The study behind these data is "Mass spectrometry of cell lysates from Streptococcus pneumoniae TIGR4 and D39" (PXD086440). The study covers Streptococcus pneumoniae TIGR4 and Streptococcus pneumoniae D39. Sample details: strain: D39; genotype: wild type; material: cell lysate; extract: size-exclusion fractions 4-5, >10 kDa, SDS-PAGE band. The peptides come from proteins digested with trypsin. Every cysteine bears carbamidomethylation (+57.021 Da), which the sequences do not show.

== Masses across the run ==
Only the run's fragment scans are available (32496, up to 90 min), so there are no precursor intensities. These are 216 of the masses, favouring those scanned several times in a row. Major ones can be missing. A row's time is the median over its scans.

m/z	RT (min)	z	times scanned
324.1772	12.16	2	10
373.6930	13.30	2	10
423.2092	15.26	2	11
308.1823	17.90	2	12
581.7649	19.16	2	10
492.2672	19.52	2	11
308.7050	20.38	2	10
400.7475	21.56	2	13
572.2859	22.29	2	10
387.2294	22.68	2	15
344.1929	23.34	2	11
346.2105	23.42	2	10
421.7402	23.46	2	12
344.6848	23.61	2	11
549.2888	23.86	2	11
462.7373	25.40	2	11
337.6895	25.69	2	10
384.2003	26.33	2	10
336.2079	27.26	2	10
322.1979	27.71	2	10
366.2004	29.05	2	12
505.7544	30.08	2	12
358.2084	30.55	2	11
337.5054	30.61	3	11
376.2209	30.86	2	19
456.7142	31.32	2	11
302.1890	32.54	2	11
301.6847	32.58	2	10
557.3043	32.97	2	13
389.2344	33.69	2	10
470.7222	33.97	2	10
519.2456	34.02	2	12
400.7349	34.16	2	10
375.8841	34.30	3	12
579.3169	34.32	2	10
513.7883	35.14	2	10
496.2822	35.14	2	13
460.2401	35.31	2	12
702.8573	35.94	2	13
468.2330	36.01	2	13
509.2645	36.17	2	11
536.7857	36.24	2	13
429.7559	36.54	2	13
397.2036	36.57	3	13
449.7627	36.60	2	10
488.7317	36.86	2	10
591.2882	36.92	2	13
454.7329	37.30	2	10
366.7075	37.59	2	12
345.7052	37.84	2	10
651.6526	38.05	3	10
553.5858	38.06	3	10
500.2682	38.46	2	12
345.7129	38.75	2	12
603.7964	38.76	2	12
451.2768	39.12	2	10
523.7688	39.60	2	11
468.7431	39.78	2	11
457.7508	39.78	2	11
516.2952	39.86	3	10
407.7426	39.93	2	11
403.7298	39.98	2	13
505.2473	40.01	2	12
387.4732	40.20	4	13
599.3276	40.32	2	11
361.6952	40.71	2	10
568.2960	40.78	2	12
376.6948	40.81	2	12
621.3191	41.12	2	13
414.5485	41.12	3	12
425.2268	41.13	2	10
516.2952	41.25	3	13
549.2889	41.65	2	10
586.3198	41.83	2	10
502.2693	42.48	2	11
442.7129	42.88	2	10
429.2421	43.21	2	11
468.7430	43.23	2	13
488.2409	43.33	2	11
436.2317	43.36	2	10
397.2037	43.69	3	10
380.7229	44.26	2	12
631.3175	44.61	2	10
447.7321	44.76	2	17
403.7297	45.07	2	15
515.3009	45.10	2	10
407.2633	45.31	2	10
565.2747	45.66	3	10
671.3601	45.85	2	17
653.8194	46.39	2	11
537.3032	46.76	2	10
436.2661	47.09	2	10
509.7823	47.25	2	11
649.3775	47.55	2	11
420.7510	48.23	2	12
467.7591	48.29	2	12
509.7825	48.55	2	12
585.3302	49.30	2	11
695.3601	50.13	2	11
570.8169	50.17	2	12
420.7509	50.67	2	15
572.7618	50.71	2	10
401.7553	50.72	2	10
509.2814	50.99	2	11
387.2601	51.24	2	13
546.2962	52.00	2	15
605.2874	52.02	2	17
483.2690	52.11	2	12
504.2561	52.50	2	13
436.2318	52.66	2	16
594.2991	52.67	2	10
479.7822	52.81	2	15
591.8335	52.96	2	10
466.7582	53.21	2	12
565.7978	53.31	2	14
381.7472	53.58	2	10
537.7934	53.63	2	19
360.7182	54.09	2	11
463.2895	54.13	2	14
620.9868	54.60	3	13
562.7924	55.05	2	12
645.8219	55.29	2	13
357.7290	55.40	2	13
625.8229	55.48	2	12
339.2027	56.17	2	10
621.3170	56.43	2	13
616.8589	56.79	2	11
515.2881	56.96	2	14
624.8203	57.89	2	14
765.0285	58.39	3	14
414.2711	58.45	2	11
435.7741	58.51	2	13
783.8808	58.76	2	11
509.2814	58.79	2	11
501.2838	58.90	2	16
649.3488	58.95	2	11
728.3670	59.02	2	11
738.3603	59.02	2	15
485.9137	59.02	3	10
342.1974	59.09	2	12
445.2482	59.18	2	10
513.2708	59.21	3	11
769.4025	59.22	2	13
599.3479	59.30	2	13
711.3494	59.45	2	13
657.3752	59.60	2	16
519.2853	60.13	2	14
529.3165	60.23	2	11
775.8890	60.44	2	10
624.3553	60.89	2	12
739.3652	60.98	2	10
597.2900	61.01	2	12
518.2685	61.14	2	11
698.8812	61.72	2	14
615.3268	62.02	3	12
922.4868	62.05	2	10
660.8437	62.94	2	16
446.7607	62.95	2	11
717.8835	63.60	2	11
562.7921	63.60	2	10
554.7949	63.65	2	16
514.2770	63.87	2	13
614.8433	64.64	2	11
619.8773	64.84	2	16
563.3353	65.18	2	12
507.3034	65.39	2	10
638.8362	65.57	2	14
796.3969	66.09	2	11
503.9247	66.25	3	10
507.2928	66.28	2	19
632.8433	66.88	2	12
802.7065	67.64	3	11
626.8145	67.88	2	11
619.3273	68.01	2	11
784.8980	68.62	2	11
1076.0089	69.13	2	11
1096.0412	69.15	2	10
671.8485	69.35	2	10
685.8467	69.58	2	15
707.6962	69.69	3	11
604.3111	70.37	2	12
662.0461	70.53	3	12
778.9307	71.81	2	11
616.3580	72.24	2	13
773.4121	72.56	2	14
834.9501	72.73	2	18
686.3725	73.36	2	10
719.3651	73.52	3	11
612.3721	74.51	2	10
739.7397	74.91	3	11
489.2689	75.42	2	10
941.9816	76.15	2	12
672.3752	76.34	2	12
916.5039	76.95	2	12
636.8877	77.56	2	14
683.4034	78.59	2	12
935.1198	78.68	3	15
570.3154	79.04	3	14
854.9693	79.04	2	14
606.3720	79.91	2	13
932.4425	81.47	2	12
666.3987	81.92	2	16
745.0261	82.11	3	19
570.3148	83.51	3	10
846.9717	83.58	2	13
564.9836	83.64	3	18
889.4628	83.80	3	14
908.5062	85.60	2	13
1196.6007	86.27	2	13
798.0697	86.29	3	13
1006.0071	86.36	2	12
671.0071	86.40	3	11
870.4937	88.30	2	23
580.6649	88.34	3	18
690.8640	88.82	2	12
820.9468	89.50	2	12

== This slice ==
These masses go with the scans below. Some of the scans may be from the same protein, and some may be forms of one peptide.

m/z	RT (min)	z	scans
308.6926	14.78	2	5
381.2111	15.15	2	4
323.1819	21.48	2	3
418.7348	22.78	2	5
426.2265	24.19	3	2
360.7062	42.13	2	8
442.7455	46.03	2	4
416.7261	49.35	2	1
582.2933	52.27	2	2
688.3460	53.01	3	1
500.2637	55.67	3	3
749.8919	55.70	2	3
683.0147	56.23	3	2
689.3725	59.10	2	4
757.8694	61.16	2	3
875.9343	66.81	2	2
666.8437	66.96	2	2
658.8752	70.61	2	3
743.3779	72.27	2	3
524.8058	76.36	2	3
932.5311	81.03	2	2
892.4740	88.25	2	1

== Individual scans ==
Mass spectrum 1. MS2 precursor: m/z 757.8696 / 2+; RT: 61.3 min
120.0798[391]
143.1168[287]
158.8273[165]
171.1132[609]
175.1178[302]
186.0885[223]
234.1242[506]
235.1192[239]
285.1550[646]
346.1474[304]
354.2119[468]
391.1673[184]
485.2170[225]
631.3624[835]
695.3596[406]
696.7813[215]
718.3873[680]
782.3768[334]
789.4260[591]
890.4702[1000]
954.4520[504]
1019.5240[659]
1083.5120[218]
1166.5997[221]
First choice: VANFETASPLYM[+15.9949]R
How sure: 0.99
Lower-ranked matches: none found
Protein: Probable manganese-dependent inorganic pyrophosphatase (ppaC, Q04JL5)
Matched peaks: 175.12 is y(1) | 485.22 is y(3) | 695.36 is y(5) | 782.38 is y(6) | 1083.51 is y(9) | 171.11 is b(2) | 285.16 is b(3) | 718.39 is y(6)-CH4SO | 789.43 is y(7)-CH4SO | 890.47 is y(8)-CH4SO | 143.12 is a(2) | 120.08 is imm(F)

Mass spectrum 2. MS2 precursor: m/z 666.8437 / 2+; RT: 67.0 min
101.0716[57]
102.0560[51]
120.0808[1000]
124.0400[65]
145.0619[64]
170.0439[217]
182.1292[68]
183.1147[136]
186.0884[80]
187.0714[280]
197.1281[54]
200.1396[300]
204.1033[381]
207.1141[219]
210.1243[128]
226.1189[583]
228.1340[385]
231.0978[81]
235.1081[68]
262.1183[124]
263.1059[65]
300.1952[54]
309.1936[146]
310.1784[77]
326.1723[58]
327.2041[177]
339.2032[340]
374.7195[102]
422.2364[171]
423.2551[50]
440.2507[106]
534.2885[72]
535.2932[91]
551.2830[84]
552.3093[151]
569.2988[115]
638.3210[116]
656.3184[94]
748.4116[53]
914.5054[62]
First choice: QVVPQLTESFNA
How sure: 0.90
Lower-ranked matches: none found
Protein: Probable manganese-dependent inorganic pyrophosphatase (ppaC, Q04JL5)
Matched peaks: 228.13 is b(2) | 327.20 is b(3) | 552.31 is b(5) | 186.09 is y(2)-H2O | 187.07 is y(2)-NH3 | 210.12 is b(2)-H2O | 309.19 is b(3)-H2O | 310.18 is b(3)-NH3 | 535.29 is b(5)-NH3 | 101.07 is a(1) | 200.14 is a(2) | 197.13 is int. VP | 207.11 is int. SF-CO | 226.12 is int. PQ | 231.10 is int. TE | 235.11 is int. SF | 262.12 is int. FN | 339.20 is int. PQL | 440.25 is int. PQLT | 102.06 is imm(E) | 120.08 is imm(F)

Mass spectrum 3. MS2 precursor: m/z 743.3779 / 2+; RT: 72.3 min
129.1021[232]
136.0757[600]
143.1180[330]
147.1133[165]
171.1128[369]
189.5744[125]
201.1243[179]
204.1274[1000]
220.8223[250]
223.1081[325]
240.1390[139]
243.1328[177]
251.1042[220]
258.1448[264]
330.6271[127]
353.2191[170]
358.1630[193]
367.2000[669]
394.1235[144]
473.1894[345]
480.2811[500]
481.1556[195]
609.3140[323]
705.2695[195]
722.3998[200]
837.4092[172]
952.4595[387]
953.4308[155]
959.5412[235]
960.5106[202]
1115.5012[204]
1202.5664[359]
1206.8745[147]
First choice: LGISYDDLELYGK
How sure: 0.99
Lower-ranked matches: none found
Protein: Formate--tetrahydrofolate ligase (fhs, Q97QI2)
Matched peaks: 147.11 is y(1) | 367.20 is y(3) | 480.28 is y(4) | 609.31 is y(5) | 722.40 is y(6) | 952.46 is y(8) | 1202.57 is y(10) | 171.11 is b(2) | 129.10 is y(1)-H2O | 353.22 is b(4)-H2O | 143.12 is a(2) | 201.12 is int. IS | 223.11 is int. SY-CO | 243.13 is int. LE | 251.10 is int. SY | 258.14 is int. GIS | 358.16 is int. DLE | 394.12 is int. YDD | 473.19 is int. DDLE | 481.16 is int. SYDD | 136.08 is imm(Y)

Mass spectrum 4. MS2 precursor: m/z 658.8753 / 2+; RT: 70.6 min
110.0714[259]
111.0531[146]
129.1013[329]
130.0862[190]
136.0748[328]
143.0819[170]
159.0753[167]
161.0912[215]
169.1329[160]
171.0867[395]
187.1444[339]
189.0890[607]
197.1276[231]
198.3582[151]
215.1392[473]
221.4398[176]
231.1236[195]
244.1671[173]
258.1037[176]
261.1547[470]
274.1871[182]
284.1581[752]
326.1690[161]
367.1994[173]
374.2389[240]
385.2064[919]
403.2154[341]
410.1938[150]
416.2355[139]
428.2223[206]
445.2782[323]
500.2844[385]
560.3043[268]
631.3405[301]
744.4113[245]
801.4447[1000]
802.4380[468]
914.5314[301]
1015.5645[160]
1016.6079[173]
First choice: STLTIGLADALNK
How sure: 0.50
Lower-ranked matches: STITIGLADALNK - 0.50
Protein: Formate--tetrahydrofolate ligase (fhs, Q97QI2)
Matched peaks, taking the likeliest candidate: 261.15 is y(2) | 374.24 is y(3) | 445.28 is y(4) | 560.30 is y(5) | 631.34 is y(6) | 744.41 is y(7) | 801.44 is y(8) | 914.53 is y(9) | 1015.56 is y(10) | 189.09 is b(2) | 403.22 is b(4) | 129.10 is y(1)-H2O | 130.09 is y(1)-NH3 | 284.16 is b(3)-H2O | 385.21 is b(4)-H2O | 161.09 is a(2) | 187.14 is int. TL-CO | 197.13 is int. TL-H2O | 215.14 is int. TL

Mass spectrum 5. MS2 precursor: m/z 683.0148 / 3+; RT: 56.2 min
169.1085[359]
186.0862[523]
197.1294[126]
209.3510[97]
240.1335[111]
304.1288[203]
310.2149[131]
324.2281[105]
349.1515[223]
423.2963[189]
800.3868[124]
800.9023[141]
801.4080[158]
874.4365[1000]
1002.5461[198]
First choice: ANYVPVGTDQKPMIEQTR
How sure: 0.60
Lower-ranked matches: none found
Protein: Tryptophan--tRNA ligase (trpS, P67595), if the peptide is right
Matched peaks: 874.44 is y(7) | 1002.55 is y(8) | 186.09 is b(2) | 349.15 is b(3) | 197.13 is int. VP

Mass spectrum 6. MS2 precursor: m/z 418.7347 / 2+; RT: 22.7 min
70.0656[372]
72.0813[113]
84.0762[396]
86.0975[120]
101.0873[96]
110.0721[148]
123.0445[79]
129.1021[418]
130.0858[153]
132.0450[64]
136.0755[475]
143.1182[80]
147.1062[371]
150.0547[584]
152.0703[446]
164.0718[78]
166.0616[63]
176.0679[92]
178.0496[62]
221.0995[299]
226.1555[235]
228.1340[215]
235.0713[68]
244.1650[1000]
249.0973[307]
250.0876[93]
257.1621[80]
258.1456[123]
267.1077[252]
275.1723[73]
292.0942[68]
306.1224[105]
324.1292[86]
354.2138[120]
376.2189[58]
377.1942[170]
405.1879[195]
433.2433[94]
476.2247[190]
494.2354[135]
First choice: EHGVAVPK
How sure: 0.99
Lower-ranked matches: none found
Protein: Probable manganese-dependent inorganic pyrophosphatase (ppaC, Q04JL5)
Matched peaks: 244.17 is y(2) | 354.21 is y(7) 2+ | 267.11 is b(2) | 324.13 is b(3) | 494.24 is b(5) | 129.10 is y(1)-H2O | 130.09 is y(1)-NH3 | 226.16 is y(2)-H2O | 249.10 is b(2)-H2O | 306.12 is b(3)-H2O | 405.19 is b(4)-H2O | 476.22 is b(5)-H2O | 228.13 is int. GVA | 70.07 is imm(P) | 72.08 is imm(V) | 110.07 is imm(H)

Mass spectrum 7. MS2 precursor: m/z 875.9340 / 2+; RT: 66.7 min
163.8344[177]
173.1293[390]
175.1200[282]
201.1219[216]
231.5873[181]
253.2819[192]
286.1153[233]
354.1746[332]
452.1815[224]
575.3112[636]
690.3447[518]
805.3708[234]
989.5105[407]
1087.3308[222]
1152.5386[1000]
First choice: SLNNGIYLADDADTLR
How sure: 0.90
Lower-ranked matches: none found
Protein: Tryptophan--tRNA ligase (trpS, P67595)
Matched peaks: 175.12 is y(1) | 575.31 is y(5) | 690.34 is y(6) | 805.37 is y(7) | 1152.54 is y(10) | 201.12 is b(2) | 173.13 is a(2) | 286.12 is int. NNG

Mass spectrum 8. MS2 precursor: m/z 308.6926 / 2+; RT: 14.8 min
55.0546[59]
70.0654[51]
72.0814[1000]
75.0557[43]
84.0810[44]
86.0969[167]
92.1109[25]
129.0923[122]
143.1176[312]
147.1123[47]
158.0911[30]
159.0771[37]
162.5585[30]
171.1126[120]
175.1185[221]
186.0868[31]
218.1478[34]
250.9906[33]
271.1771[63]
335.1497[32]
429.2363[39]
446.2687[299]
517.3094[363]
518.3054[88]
First choice: no peptide assigned

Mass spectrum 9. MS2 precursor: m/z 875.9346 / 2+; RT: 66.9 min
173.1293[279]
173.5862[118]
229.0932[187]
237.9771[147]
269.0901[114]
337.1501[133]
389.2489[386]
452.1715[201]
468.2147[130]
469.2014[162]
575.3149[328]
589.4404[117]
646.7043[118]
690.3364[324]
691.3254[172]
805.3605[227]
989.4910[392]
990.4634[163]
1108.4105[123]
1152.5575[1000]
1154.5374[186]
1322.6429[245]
The same precursor as scan 7 and at about the same time. The peaks in common include scan 7's y(5), y(6), y(7) and y(10).
First choice: SLNNGIYLADDADTLR
How sure: 0.90
Lower-ranked matches: none found
Protein: Tryptophan--tRNA ligase (trpS, P67595)
Matched peaks: 389.25 is y(3) | 575.31 is y(5) | 690.34 is y(6) | 805.36 is y(7) | 989.49 is y(9) | 1152.56 is y(10) | 1322.64 is y(12) | 468.21 is b(5)-H2O | 469.20 is b(5)-NH3 | 173.13 is a(2) | 229.09 is int. NN

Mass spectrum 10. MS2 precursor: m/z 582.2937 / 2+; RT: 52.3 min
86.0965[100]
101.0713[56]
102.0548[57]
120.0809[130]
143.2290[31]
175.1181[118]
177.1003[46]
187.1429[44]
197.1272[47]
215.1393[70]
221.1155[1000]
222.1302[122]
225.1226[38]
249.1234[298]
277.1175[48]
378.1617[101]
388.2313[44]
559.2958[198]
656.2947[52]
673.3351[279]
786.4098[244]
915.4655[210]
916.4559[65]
First choice: TFELNGNNVR
How sure: 0.99
Lower-ranked matches: none found
Protein: Probable manganese-dependent inorganic pyrophosphatase (ppaC, Q04JL5)
Matched peaks: 175.12 is y(1) | 388.23 is y(3) | 559.30 is y(5) | 673.34 is y(6) | 786.41 is y(7) | 915.47 is y(8) | 249.12 is b(2) | 378.16 is b(3) | 277.12 is int. FE | 86.10 is imm(L/I) | 102.05 is imm(E) | 120.08 is imm(F)

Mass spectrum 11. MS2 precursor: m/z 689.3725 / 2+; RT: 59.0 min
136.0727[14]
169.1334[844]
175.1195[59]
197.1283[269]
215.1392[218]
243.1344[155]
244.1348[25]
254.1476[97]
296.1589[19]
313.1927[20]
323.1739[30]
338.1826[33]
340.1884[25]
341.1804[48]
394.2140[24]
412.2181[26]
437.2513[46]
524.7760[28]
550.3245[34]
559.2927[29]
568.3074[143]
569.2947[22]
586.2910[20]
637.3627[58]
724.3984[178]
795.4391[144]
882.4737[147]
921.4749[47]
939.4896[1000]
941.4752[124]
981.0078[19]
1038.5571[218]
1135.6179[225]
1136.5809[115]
First choice: LEPVGSASSIVYR
How sure: 0.99
Lower-ranked matches: none found
Protein: Probable manganese-dependent inorganic pyrophosphatase (ppaC, Q04JL5)
Matched peaks: 175.12 is y(1) | 338.18 is y(2) | 437.25 is y(3) | 550.32 is y(4) | 637.36 is y(5) | 724.40 is y(6) | 795.44 is y(7) | 882.47 is y(8) | 939.49 is y(9) | 1038.56 is y(10) | 1135.62 is y(11) | 568.31 is y(11) 2+ | 243.13 is b(2) | 340.19 is b(3) | 921.47 is y(9)-H2O | 559.29 is y(11)-H2O 2+ | 215.14 is a(2) | 169.13 is int. PV-CO | 197.13 is int. PV | 341.18 is int. PVGS | 412.22 is int. PVGSA

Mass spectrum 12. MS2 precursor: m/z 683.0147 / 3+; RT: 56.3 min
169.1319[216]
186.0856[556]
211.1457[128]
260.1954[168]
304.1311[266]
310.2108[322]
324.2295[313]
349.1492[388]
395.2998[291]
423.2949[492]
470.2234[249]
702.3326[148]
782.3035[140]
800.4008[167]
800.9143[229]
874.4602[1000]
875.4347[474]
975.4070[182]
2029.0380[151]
First choice: ANYVPVGTDQKPMIEQTR
How sure: 0.60
Lower-ranked matches: none found
Protein: Tryptophan--tRNA ligase (trpS, P67595), if the peptide is right
Matched peaks: 874.46 is y(7) | 800.40 is y(14) 2+ | 186.09 is b(2) | 349.15 is b(3) | 470.22 is int. PVGTD

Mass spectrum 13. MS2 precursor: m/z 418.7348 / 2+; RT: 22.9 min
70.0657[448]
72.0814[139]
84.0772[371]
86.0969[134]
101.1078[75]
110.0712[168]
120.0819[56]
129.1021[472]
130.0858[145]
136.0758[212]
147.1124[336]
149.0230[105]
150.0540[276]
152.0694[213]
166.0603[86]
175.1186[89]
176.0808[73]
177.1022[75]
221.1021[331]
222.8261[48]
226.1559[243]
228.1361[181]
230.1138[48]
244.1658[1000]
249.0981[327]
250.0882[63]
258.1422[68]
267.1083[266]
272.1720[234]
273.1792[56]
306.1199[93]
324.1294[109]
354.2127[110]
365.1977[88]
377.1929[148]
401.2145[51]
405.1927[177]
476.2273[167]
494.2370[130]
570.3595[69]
The same precursor as scan 6 and at about the same time. Recurring here: scan 6's b(2), b(3), b(5), y(2) and y(7) 2+.
First choice: EHGVAVPK
How sure: 0.99
Lower-ranked matches: none found
Protein: Probable manganese-dependent inorganic pyrophosphatase (ppaC, Q04JL5)
Matched peaks: 147.11 is y(1) | 244.17 is y(2) | 570.36 is y(6) | 354.21 is y(7) 2+ | 267.11 is b(2) | 324.13 is b(3) | 494.24 is b(5) | 129.10 is y(1)-H2O | 130.09 is y(1)-NH3 | 226.16 is y(2)-H2O | 249.10 is b(2)-H2O | 306.12 is b(3)-H2O | 476.23 is b(5)-H2O | 70.07 is imm(P) | 72.08 is imm(V) | 101.11 is imm(K) | 110.07 is imm(H)

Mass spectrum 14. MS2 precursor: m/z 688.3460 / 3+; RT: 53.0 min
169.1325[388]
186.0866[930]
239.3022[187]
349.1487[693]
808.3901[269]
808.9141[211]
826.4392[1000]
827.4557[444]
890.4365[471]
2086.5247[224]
First choice: ANYVPVGTDQKPM[+15.9949]IEQTR
How sure: 0.60
Lower-ranked matches: none found
Protein: Tryptophan--tRNA ligase (trpS, P67595), if the peptide is right
Matched peaks: 890.44 is y(7) | 186.09 is b(2) | 349.15 is b(3) | 826.44 is y(7)-CH4SO

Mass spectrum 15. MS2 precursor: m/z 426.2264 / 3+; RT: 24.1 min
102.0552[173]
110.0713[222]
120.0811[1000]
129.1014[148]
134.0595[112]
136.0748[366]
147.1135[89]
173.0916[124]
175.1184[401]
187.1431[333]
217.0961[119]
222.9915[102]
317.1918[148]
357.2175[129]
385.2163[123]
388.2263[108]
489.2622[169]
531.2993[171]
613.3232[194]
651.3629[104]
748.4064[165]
First choice: TIAENPANYKR
How sure: 0.90
Lower-ranked matches: none found
Protein: Formate--tetrahydrofolate ligase (fhs, Q97QI2)
Matched peaks: 175.12 is y(1) | 651.36 is y(5) | 748.41 is y(6) | 187.14 is a(2) | 102.06 is imm(E) | 136.07 is imm(Y)

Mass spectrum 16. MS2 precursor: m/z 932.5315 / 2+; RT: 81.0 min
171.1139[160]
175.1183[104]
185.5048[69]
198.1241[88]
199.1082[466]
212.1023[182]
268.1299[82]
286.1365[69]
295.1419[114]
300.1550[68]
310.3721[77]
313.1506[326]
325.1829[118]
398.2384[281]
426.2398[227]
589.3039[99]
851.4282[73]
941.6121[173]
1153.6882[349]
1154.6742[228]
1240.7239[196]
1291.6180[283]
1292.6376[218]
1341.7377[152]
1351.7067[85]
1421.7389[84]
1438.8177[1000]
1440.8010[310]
First choice: TPNLPTSPDAVVIVATLR
How sure: 0.90
Lower-ranked matches: none found
Protein: Formate--tetrahydrofolate ligase (fhs, Q97QI2)
Matched peaks: 175.12 is y(1) | 941.61 is y(9) | 1153.69 is y(11) | 1240.72 is y(12) | 1438.82 is y(14) | 199.11 is b(2) | 313.15 is b(3) | 426.24 is b(4) | 295.14 is b(3)-H2O | 171.11 is a(2) | 398.24 is a(4) | 212.10 is int. PN | 268.13 is int. PTS-H2O | 286.14 is int. PTS

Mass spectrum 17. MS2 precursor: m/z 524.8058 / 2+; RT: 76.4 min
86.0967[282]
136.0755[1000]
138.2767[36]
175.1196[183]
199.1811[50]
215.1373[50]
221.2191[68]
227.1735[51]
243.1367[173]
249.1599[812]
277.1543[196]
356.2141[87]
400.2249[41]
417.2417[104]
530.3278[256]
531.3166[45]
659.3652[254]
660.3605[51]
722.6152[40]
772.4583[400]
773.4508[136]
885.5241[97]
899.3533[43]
First choice: YLLEILER
How sure: 0.99
Lower-ranked matches: none found
Protein: Tryptophan--tRNA ligase (trpS, P67595)
Matched peaks: 175.12 is y(1) | 417.24 is y(3) | 530.33 is y(4) | 659.37 is y(5) | 772.46 is y(6) | 885.52 is y(7) | 277.15 is b(2) | 400.22 is y(3)-NH3 | 249.16 is a(2) | 199.18 is int. LL-CO | 227.17 is int. LL | 356.21 is int. LLE | 86.10 is imm(L/I) | 136.08 is imm(Y)

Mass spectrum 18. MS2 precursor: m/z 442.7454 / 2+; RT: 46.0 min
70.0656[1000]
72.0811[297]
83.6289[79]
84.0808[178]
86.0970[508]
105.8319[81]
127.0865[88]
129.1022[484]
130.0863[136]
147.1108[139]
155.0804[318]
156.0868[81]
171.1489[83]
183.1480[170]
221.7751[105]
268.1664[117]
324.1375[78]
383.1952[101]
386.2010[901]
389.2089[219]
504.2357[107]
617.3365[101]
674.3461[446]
First choice: LPGLDGNAK
How sure: 0.99
Lower-ranked matches: none found
Protein: Tryptophan--tRNA ligase (trpS, P67595)
Matched peaks: 147.11 is y(1) | 389.21 is y(4) | 504.24 is y(5) | 617.34 is y(6) | 674.35 is y(7) | 386.20 is y(8) 2+ | 268.17 is b(3) | 129.10 is y(1)-H2O | 130.09 is y(1)-NH3 | 183.15 is a(2) | 127.09 is int. PG-CO | 155.08 is int. PG | 70.07 is imm(P) | 84.08 is imm(K-NH3) | 86.10 is imm(L/I)

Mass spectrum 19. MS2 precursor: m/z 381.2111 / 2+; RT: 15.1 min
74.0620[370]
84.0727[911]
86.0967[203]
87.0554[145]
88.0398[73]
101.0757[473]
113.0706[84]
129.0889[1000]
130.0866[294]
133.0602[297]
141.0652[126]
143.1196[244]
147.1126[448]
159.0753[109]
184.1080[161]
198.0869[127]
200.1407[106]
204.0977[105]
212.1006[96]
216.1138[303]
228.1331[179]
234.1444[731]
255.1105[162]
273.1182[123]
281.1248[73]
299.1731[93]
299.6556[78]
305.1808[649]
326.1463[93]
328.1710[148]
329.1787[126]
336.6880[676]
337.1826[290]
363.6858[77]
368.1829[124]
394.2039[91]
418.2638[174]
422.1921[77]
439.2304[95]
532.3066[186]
First choice: AGTNLASK
How sure: 0.99
Lower-ranked matches: none found
Protein: Probable manganese-dependent inorganic pyrophosphatase (ppaC, Q04JL5)
Matched peaks: 147.11 is y(1) | 234.14 is y(2) | 305.18 is y(3) | 418.26 is y(4) | 532.31 is y(5) | 130.09 is y(1)-NH3 | 336.69 is y(7)-H2O 2+ | 337.18 is y(7)-NH3 2+ | 212.10 is b(3)-H2O | 326.15 is b(4)-H2O | 439.23 is b(5)-H2O | 273.12 is int. GTN | 329.18 is int. TNL | 86.10 is imm(L/I) | 87.06 is imm(N)

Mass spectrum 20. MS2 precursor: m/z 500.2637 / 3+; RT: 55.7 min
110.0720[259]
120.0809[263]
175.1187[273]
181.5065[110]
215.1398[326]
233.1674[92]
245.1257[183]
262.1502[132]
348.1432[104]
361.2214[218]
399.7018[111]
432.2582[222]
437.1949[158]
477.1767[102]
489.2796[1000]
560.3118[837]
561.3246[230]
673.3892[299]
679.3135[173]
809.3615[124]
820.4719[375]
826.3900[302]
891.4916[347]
First choice: LENNHAFLAGAVSR
How sure: 0.99
Lower-ranked matches: none found
Protein: Probable manganese-dependent inorganic pyrophosphatase (ppaC, Q04JL5)
Matched peaks: 175.12 is y(1) | 262.15 is y(2) | 361.22 is y(3) | 432.26 is y(4) | 489.28 is y(5) | 560.31 is y(6) | 673.39 is y(7) | 820.47 is y(8) | 891.49 is y(9) | 679.31 is b(6) | 826.39 is b(7) | 245.13 is y(2)-NH3 | 809.36 is b(7)-NH3 | 215.14 is a(2) | 110.07 is imm(H) | 120.08 is imm(F)

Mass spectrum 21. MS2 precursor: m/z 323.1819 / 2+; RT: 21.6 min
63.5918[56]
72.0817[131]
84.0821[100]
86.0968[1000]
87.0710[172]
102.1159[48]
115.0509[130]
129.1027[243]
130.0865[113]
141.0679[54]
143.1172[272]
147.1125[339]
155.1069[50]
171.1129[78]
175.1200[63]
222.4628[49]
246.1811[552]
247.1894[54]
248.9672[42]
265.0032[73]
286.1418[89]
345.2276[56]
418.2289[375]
First choice: GGLGDVK
How sure: 0.75
Lower-ranked matches: none found
Protein: Tryptophan--tRNA ligase (trpS, P67595), if the peptide is right
Matched peaks: 147.11 is y(1) | 246.18 is y(2) | 418.23 is y(4) | 115.05 is b(2) | 129.10 is y(1)-H2O | 130.09 is y(1)-NH3 | 143.12 is int. GL-CO | 171.11 is int. GL | 286.14 is int. LGD | 72.08 is imm(V) | 84.08 is imm(K-NH3) | 86.10 is imm(L/I)

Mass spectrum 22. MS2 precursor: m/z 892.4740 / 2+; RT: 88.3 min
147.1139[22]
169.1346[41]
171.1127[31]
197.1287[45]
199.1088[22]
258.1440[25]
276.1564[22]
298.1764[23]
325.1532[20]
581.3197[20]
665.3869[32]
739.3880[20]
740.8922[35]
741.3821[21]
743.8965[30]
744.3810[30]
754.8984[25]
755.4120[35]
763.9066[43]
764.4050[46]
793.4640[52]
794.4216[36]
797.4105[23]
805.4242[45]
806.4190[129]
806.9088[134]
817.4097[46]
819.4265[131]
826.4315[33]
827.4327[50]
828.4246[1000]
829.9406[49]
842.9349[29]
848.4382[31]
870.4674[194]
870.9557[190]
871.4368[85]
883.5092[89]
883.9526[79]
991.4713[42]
First choice: LEPVGSASSIVYRMFK
How sure: 0.85
Lower-ranked matches: none found
Protein: Probable manganese-dependent inorganic pyrophosphatase (ppaC, Q04JL5)
Matched peaks: 147.11 is y(1) | 581.32 is y(4) | 744.38 is y(5) | 741.38 is b(8) | 828.42 is b(9) | 819.43 is b(15) 2+ | 826.43 is y(6)-NH3 | 827.43 is y(15)-NH3 2+ | 883.95 is parent-NH3 2+ | 169.13 is int. PV-CO | 197.13 is int. PV

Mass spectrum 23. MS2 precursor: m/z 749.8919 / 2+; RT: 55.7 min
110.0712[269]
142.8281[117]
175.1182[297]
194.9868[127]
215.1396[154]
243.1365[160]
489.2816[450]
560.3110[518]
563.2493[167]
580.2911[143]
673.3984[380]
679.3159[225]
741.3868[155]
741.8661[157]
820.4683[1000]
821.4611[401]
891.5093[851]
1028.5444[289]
Same neutral mass as scan 20, in a different charge state and at about the same time. The peaks in common include that scan's b(6), y(1), y(5), y(6), y(7), y(8) and y(9).
First choice: LENNHAFLAGAVSR
How sure: 0.99
Lower-ranked matches: none found
Protein: Probable manganese-dependent inorganic pyrophosphatase (ppaC, Q04JL5)
Matched peaks: 175.12 is y(1) | 489.28 is y(5) | 560.31 is y(6) | 673.40 is y(7) | 820.47 is y(8) | 891.51 is y(9) | 1028.54 is y(10) | 243.14 is b(2) | 679.32 is b(6) | 215.14 is a(2) | 741.39 is parent-NH3 2+ | 110.07 is imm(H)

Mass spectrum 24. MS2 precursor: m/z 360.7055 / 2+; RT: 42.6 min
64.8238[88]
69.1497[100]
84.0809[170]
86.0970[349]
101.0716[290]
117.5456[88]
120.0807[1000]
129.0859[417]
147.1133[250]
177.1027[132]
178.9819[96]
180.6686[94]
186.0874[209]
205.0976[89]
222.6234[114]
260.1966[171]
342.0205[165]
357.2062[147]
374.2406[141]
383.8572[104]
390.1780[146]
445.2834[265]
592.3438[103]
First choice: AGFANLK
How sure: 0.90
Lower-ranked matches: none found
Protein: Formate--tetrahydrofolate ligase (fhs, Q97QI2)
Matched peaks: 147.11 is y(1) | 260.20 is y(2) | 374.24 is y(3) | 445.28 is y(4) | 592.34 is y(5) | 357.21 is y(3)-NH3 | 101.07 is a(2) | 177.10 is int. GF-CO | 186.09 is int. AN | 205.10 is int. GF | 390.18 is int. GFAN | 84.08 is imm(K-NH3) | 86.10 is imm(L/I) | 120.08 is imm(F)

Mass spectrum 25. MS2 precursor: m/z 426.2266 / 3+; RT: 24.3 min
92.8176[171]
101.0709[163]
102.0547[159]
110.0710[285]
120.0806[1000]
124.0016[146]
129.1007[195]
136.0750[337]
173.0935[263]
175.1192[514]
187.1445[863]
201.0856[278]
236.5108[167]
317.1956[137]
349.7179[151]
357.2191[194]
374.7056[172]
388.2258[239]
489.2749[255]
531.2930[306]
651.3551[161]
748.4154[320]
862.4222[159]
The same precursor as scan 15 and at about the same time. The peaks in common include scan 15's y(1), y(5) and y(6).
First choice: TIAENPANYKR
How sure: 0.90
Lower-ranked matches: none found
Protein: Formate--tetrahydrofolate ligase (fhs, Q97QI2)
Matched peaks: 175.12 is y(1) | 651.36 is y(5) | 748.42 is y(6) | 374.71 is y(6) 2+ | 187.14 is a(2) | 102.05 is imm(E) | 136.08 is imm(Y)

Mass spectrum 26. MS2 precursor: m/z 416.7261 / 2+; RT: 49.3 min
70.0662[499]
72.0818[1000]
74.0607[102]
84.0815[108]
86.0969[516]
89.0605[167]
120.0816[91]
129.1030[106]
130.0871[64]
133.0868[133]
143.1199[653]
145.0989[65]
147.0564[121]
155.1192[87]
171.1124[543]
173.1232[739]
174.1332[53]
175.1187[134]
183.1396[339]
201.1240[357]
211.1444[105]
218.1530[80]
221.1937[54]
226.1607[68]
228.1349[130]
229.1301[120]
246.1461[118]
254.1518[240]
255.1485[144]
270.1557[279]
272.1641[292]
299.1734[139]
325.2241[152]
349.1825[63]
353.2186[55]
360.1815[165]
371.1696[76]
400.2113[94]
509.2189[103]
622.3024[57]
First choice: LPICMAK
How sure: 0.80
Lower-ranked matches: none found
Protein: Formate--tetrahydrofolate ligase (fhs, Q97QI2), if the peptide is right
Matched peaks: 509.22 is y(4) | 622.30 is y(5) | 360.18 is y(6) 2+ | 211.14 is b(2) | 129.10 is y(1)-H2O | 130.09 is y(1)-NH3 | 201.12 is y(2)-NH3 | 70.07 is imm(P) | 84.08 is imm(K-NH3) | 86.10 is imm(L/I)

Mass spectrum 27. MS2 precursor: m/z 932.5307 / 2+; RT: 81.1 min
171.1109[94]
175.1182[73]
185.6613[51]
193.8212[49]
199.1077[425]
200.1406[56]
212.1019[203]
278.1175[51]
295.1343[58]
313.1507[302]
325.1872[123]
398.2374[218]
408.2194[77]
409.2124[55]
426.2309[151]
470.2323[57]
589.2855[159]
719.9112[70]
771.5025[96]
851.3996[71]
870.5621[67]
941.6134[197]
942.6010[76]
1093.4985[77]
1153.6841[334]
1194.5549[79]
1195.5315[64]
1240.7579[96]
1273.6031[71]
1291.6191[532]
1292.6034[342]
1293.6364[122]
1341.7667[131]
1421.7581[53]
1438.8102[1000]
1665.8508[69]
The same precursor as scan 16 and at about the same time. The peaks in common include scan 16's b(2), b(3), b(4), y(1), y(9), y(11) and y(14).
First choice: TPNLPTSPDAVVIVATLR
How sure: 0.99
Lower-ranked matches: none found
Protein: Formate--tetrahydrofolate ligase (fhs, Q97QI2)
Matched peaks: 175.12 is y(1) | 771.50 is y(7) | 870.56 is y(8) | 941.61 is y(9) | 1153.68 is y(11) | 1341.77 is y(13) | 1438.81 is y(14) | 719.91 is y(14) 2+ | 199.11 is b(2) | 313.15 is b(3) | 426.23 is b(4) | 295.13 is b(3)-H2O | 408.22 is b(4)-H2O | 409.21 is b(4)-NH3 | 171.11 is a(2) | 398.24 is a(4) | 212.10 is int. PN | 325.19 is int. PNL

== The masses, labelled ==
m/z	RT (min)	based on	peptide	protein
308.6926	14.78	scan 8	not assigned	-
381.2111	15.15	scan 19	AGTNLASK	ppaC
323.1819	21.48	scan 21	GGLGDVK (uncertain)	trpS, if the peptide is right
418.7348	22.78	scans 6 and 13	EHGVAVPK	ppaC
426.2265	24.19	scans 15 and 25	TIAENPANYKR	fhs
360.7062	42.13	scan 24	AGFANLK	fhs
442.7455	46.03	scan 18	LPGLDGNAK	trpS
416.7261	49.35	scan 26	LPICMAK (uncertain)	fhs, if the peptide is right
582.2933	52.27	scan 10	TFELNGNNVR	ppaC
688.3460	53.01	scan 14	ANYVPVGTDQKPM[+15.9949]IEQTR (uncertain)	trpS, if the peptide is right
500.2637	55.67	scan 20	LENNHAFLAGAVSR	ppaC
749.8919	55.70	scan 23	LENNHAFLAGAVSR	ppaC
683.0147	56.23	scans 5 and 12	ANYVPVGTDQKPMIEQTR (uncertain)	trpS, if the peptide is right
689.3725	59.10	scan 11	LEPVGSASSIVYR	ppaC
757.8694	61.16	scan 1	VANFETASPLYM[+15.9949]R	ppaC
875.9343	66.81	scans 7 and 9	SLNNGIYLADDADTLR	trpS
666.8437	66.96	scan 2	QVVPQLTESFNA	ppaC
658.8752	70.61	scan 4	STLTIGLADALNK (I or L uncertain)	fhs
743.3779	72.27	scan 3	LGISYDDLELYGK	fhs
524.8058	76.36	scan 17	YLLEILER	trpS
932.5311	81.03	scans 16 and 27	TPNLPTSPDAVVIVATLR	fhs
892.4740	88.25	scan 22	LEPVGSASSIVYRMFK	ppaC

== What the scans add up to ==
- Scans 1, 2, 6, 10, 11, 13, 19, 20, 22 and 23: 8 peptides of Probable manganese-dependent inorganic pyrophosphatase (ppaC, Q04JL5). These scans cover residues 102-138, 189-196, 208-217, 284-297 and 300-311 of its 311 residues.
- Scans 3, 4, 15, 16, 24, 25 and 27: 5 peptides of Formate--tetrahydrofolate ligase (fhs, Q97QI2). These scans cover residues 23-35, 72-84, 315-332, 355-361 and 426-436 of its 556 residues. Scan 26 may belong here too.
- Scans 7, 9, 17 and 18: 3 peptides of Tryptophan--tRNA ligase (trpS, P67595). These scans cover residues 194-202, 206-221 and 283-290 of its 341 residues. Scans 5, 12, 14 and 21 may belong here too.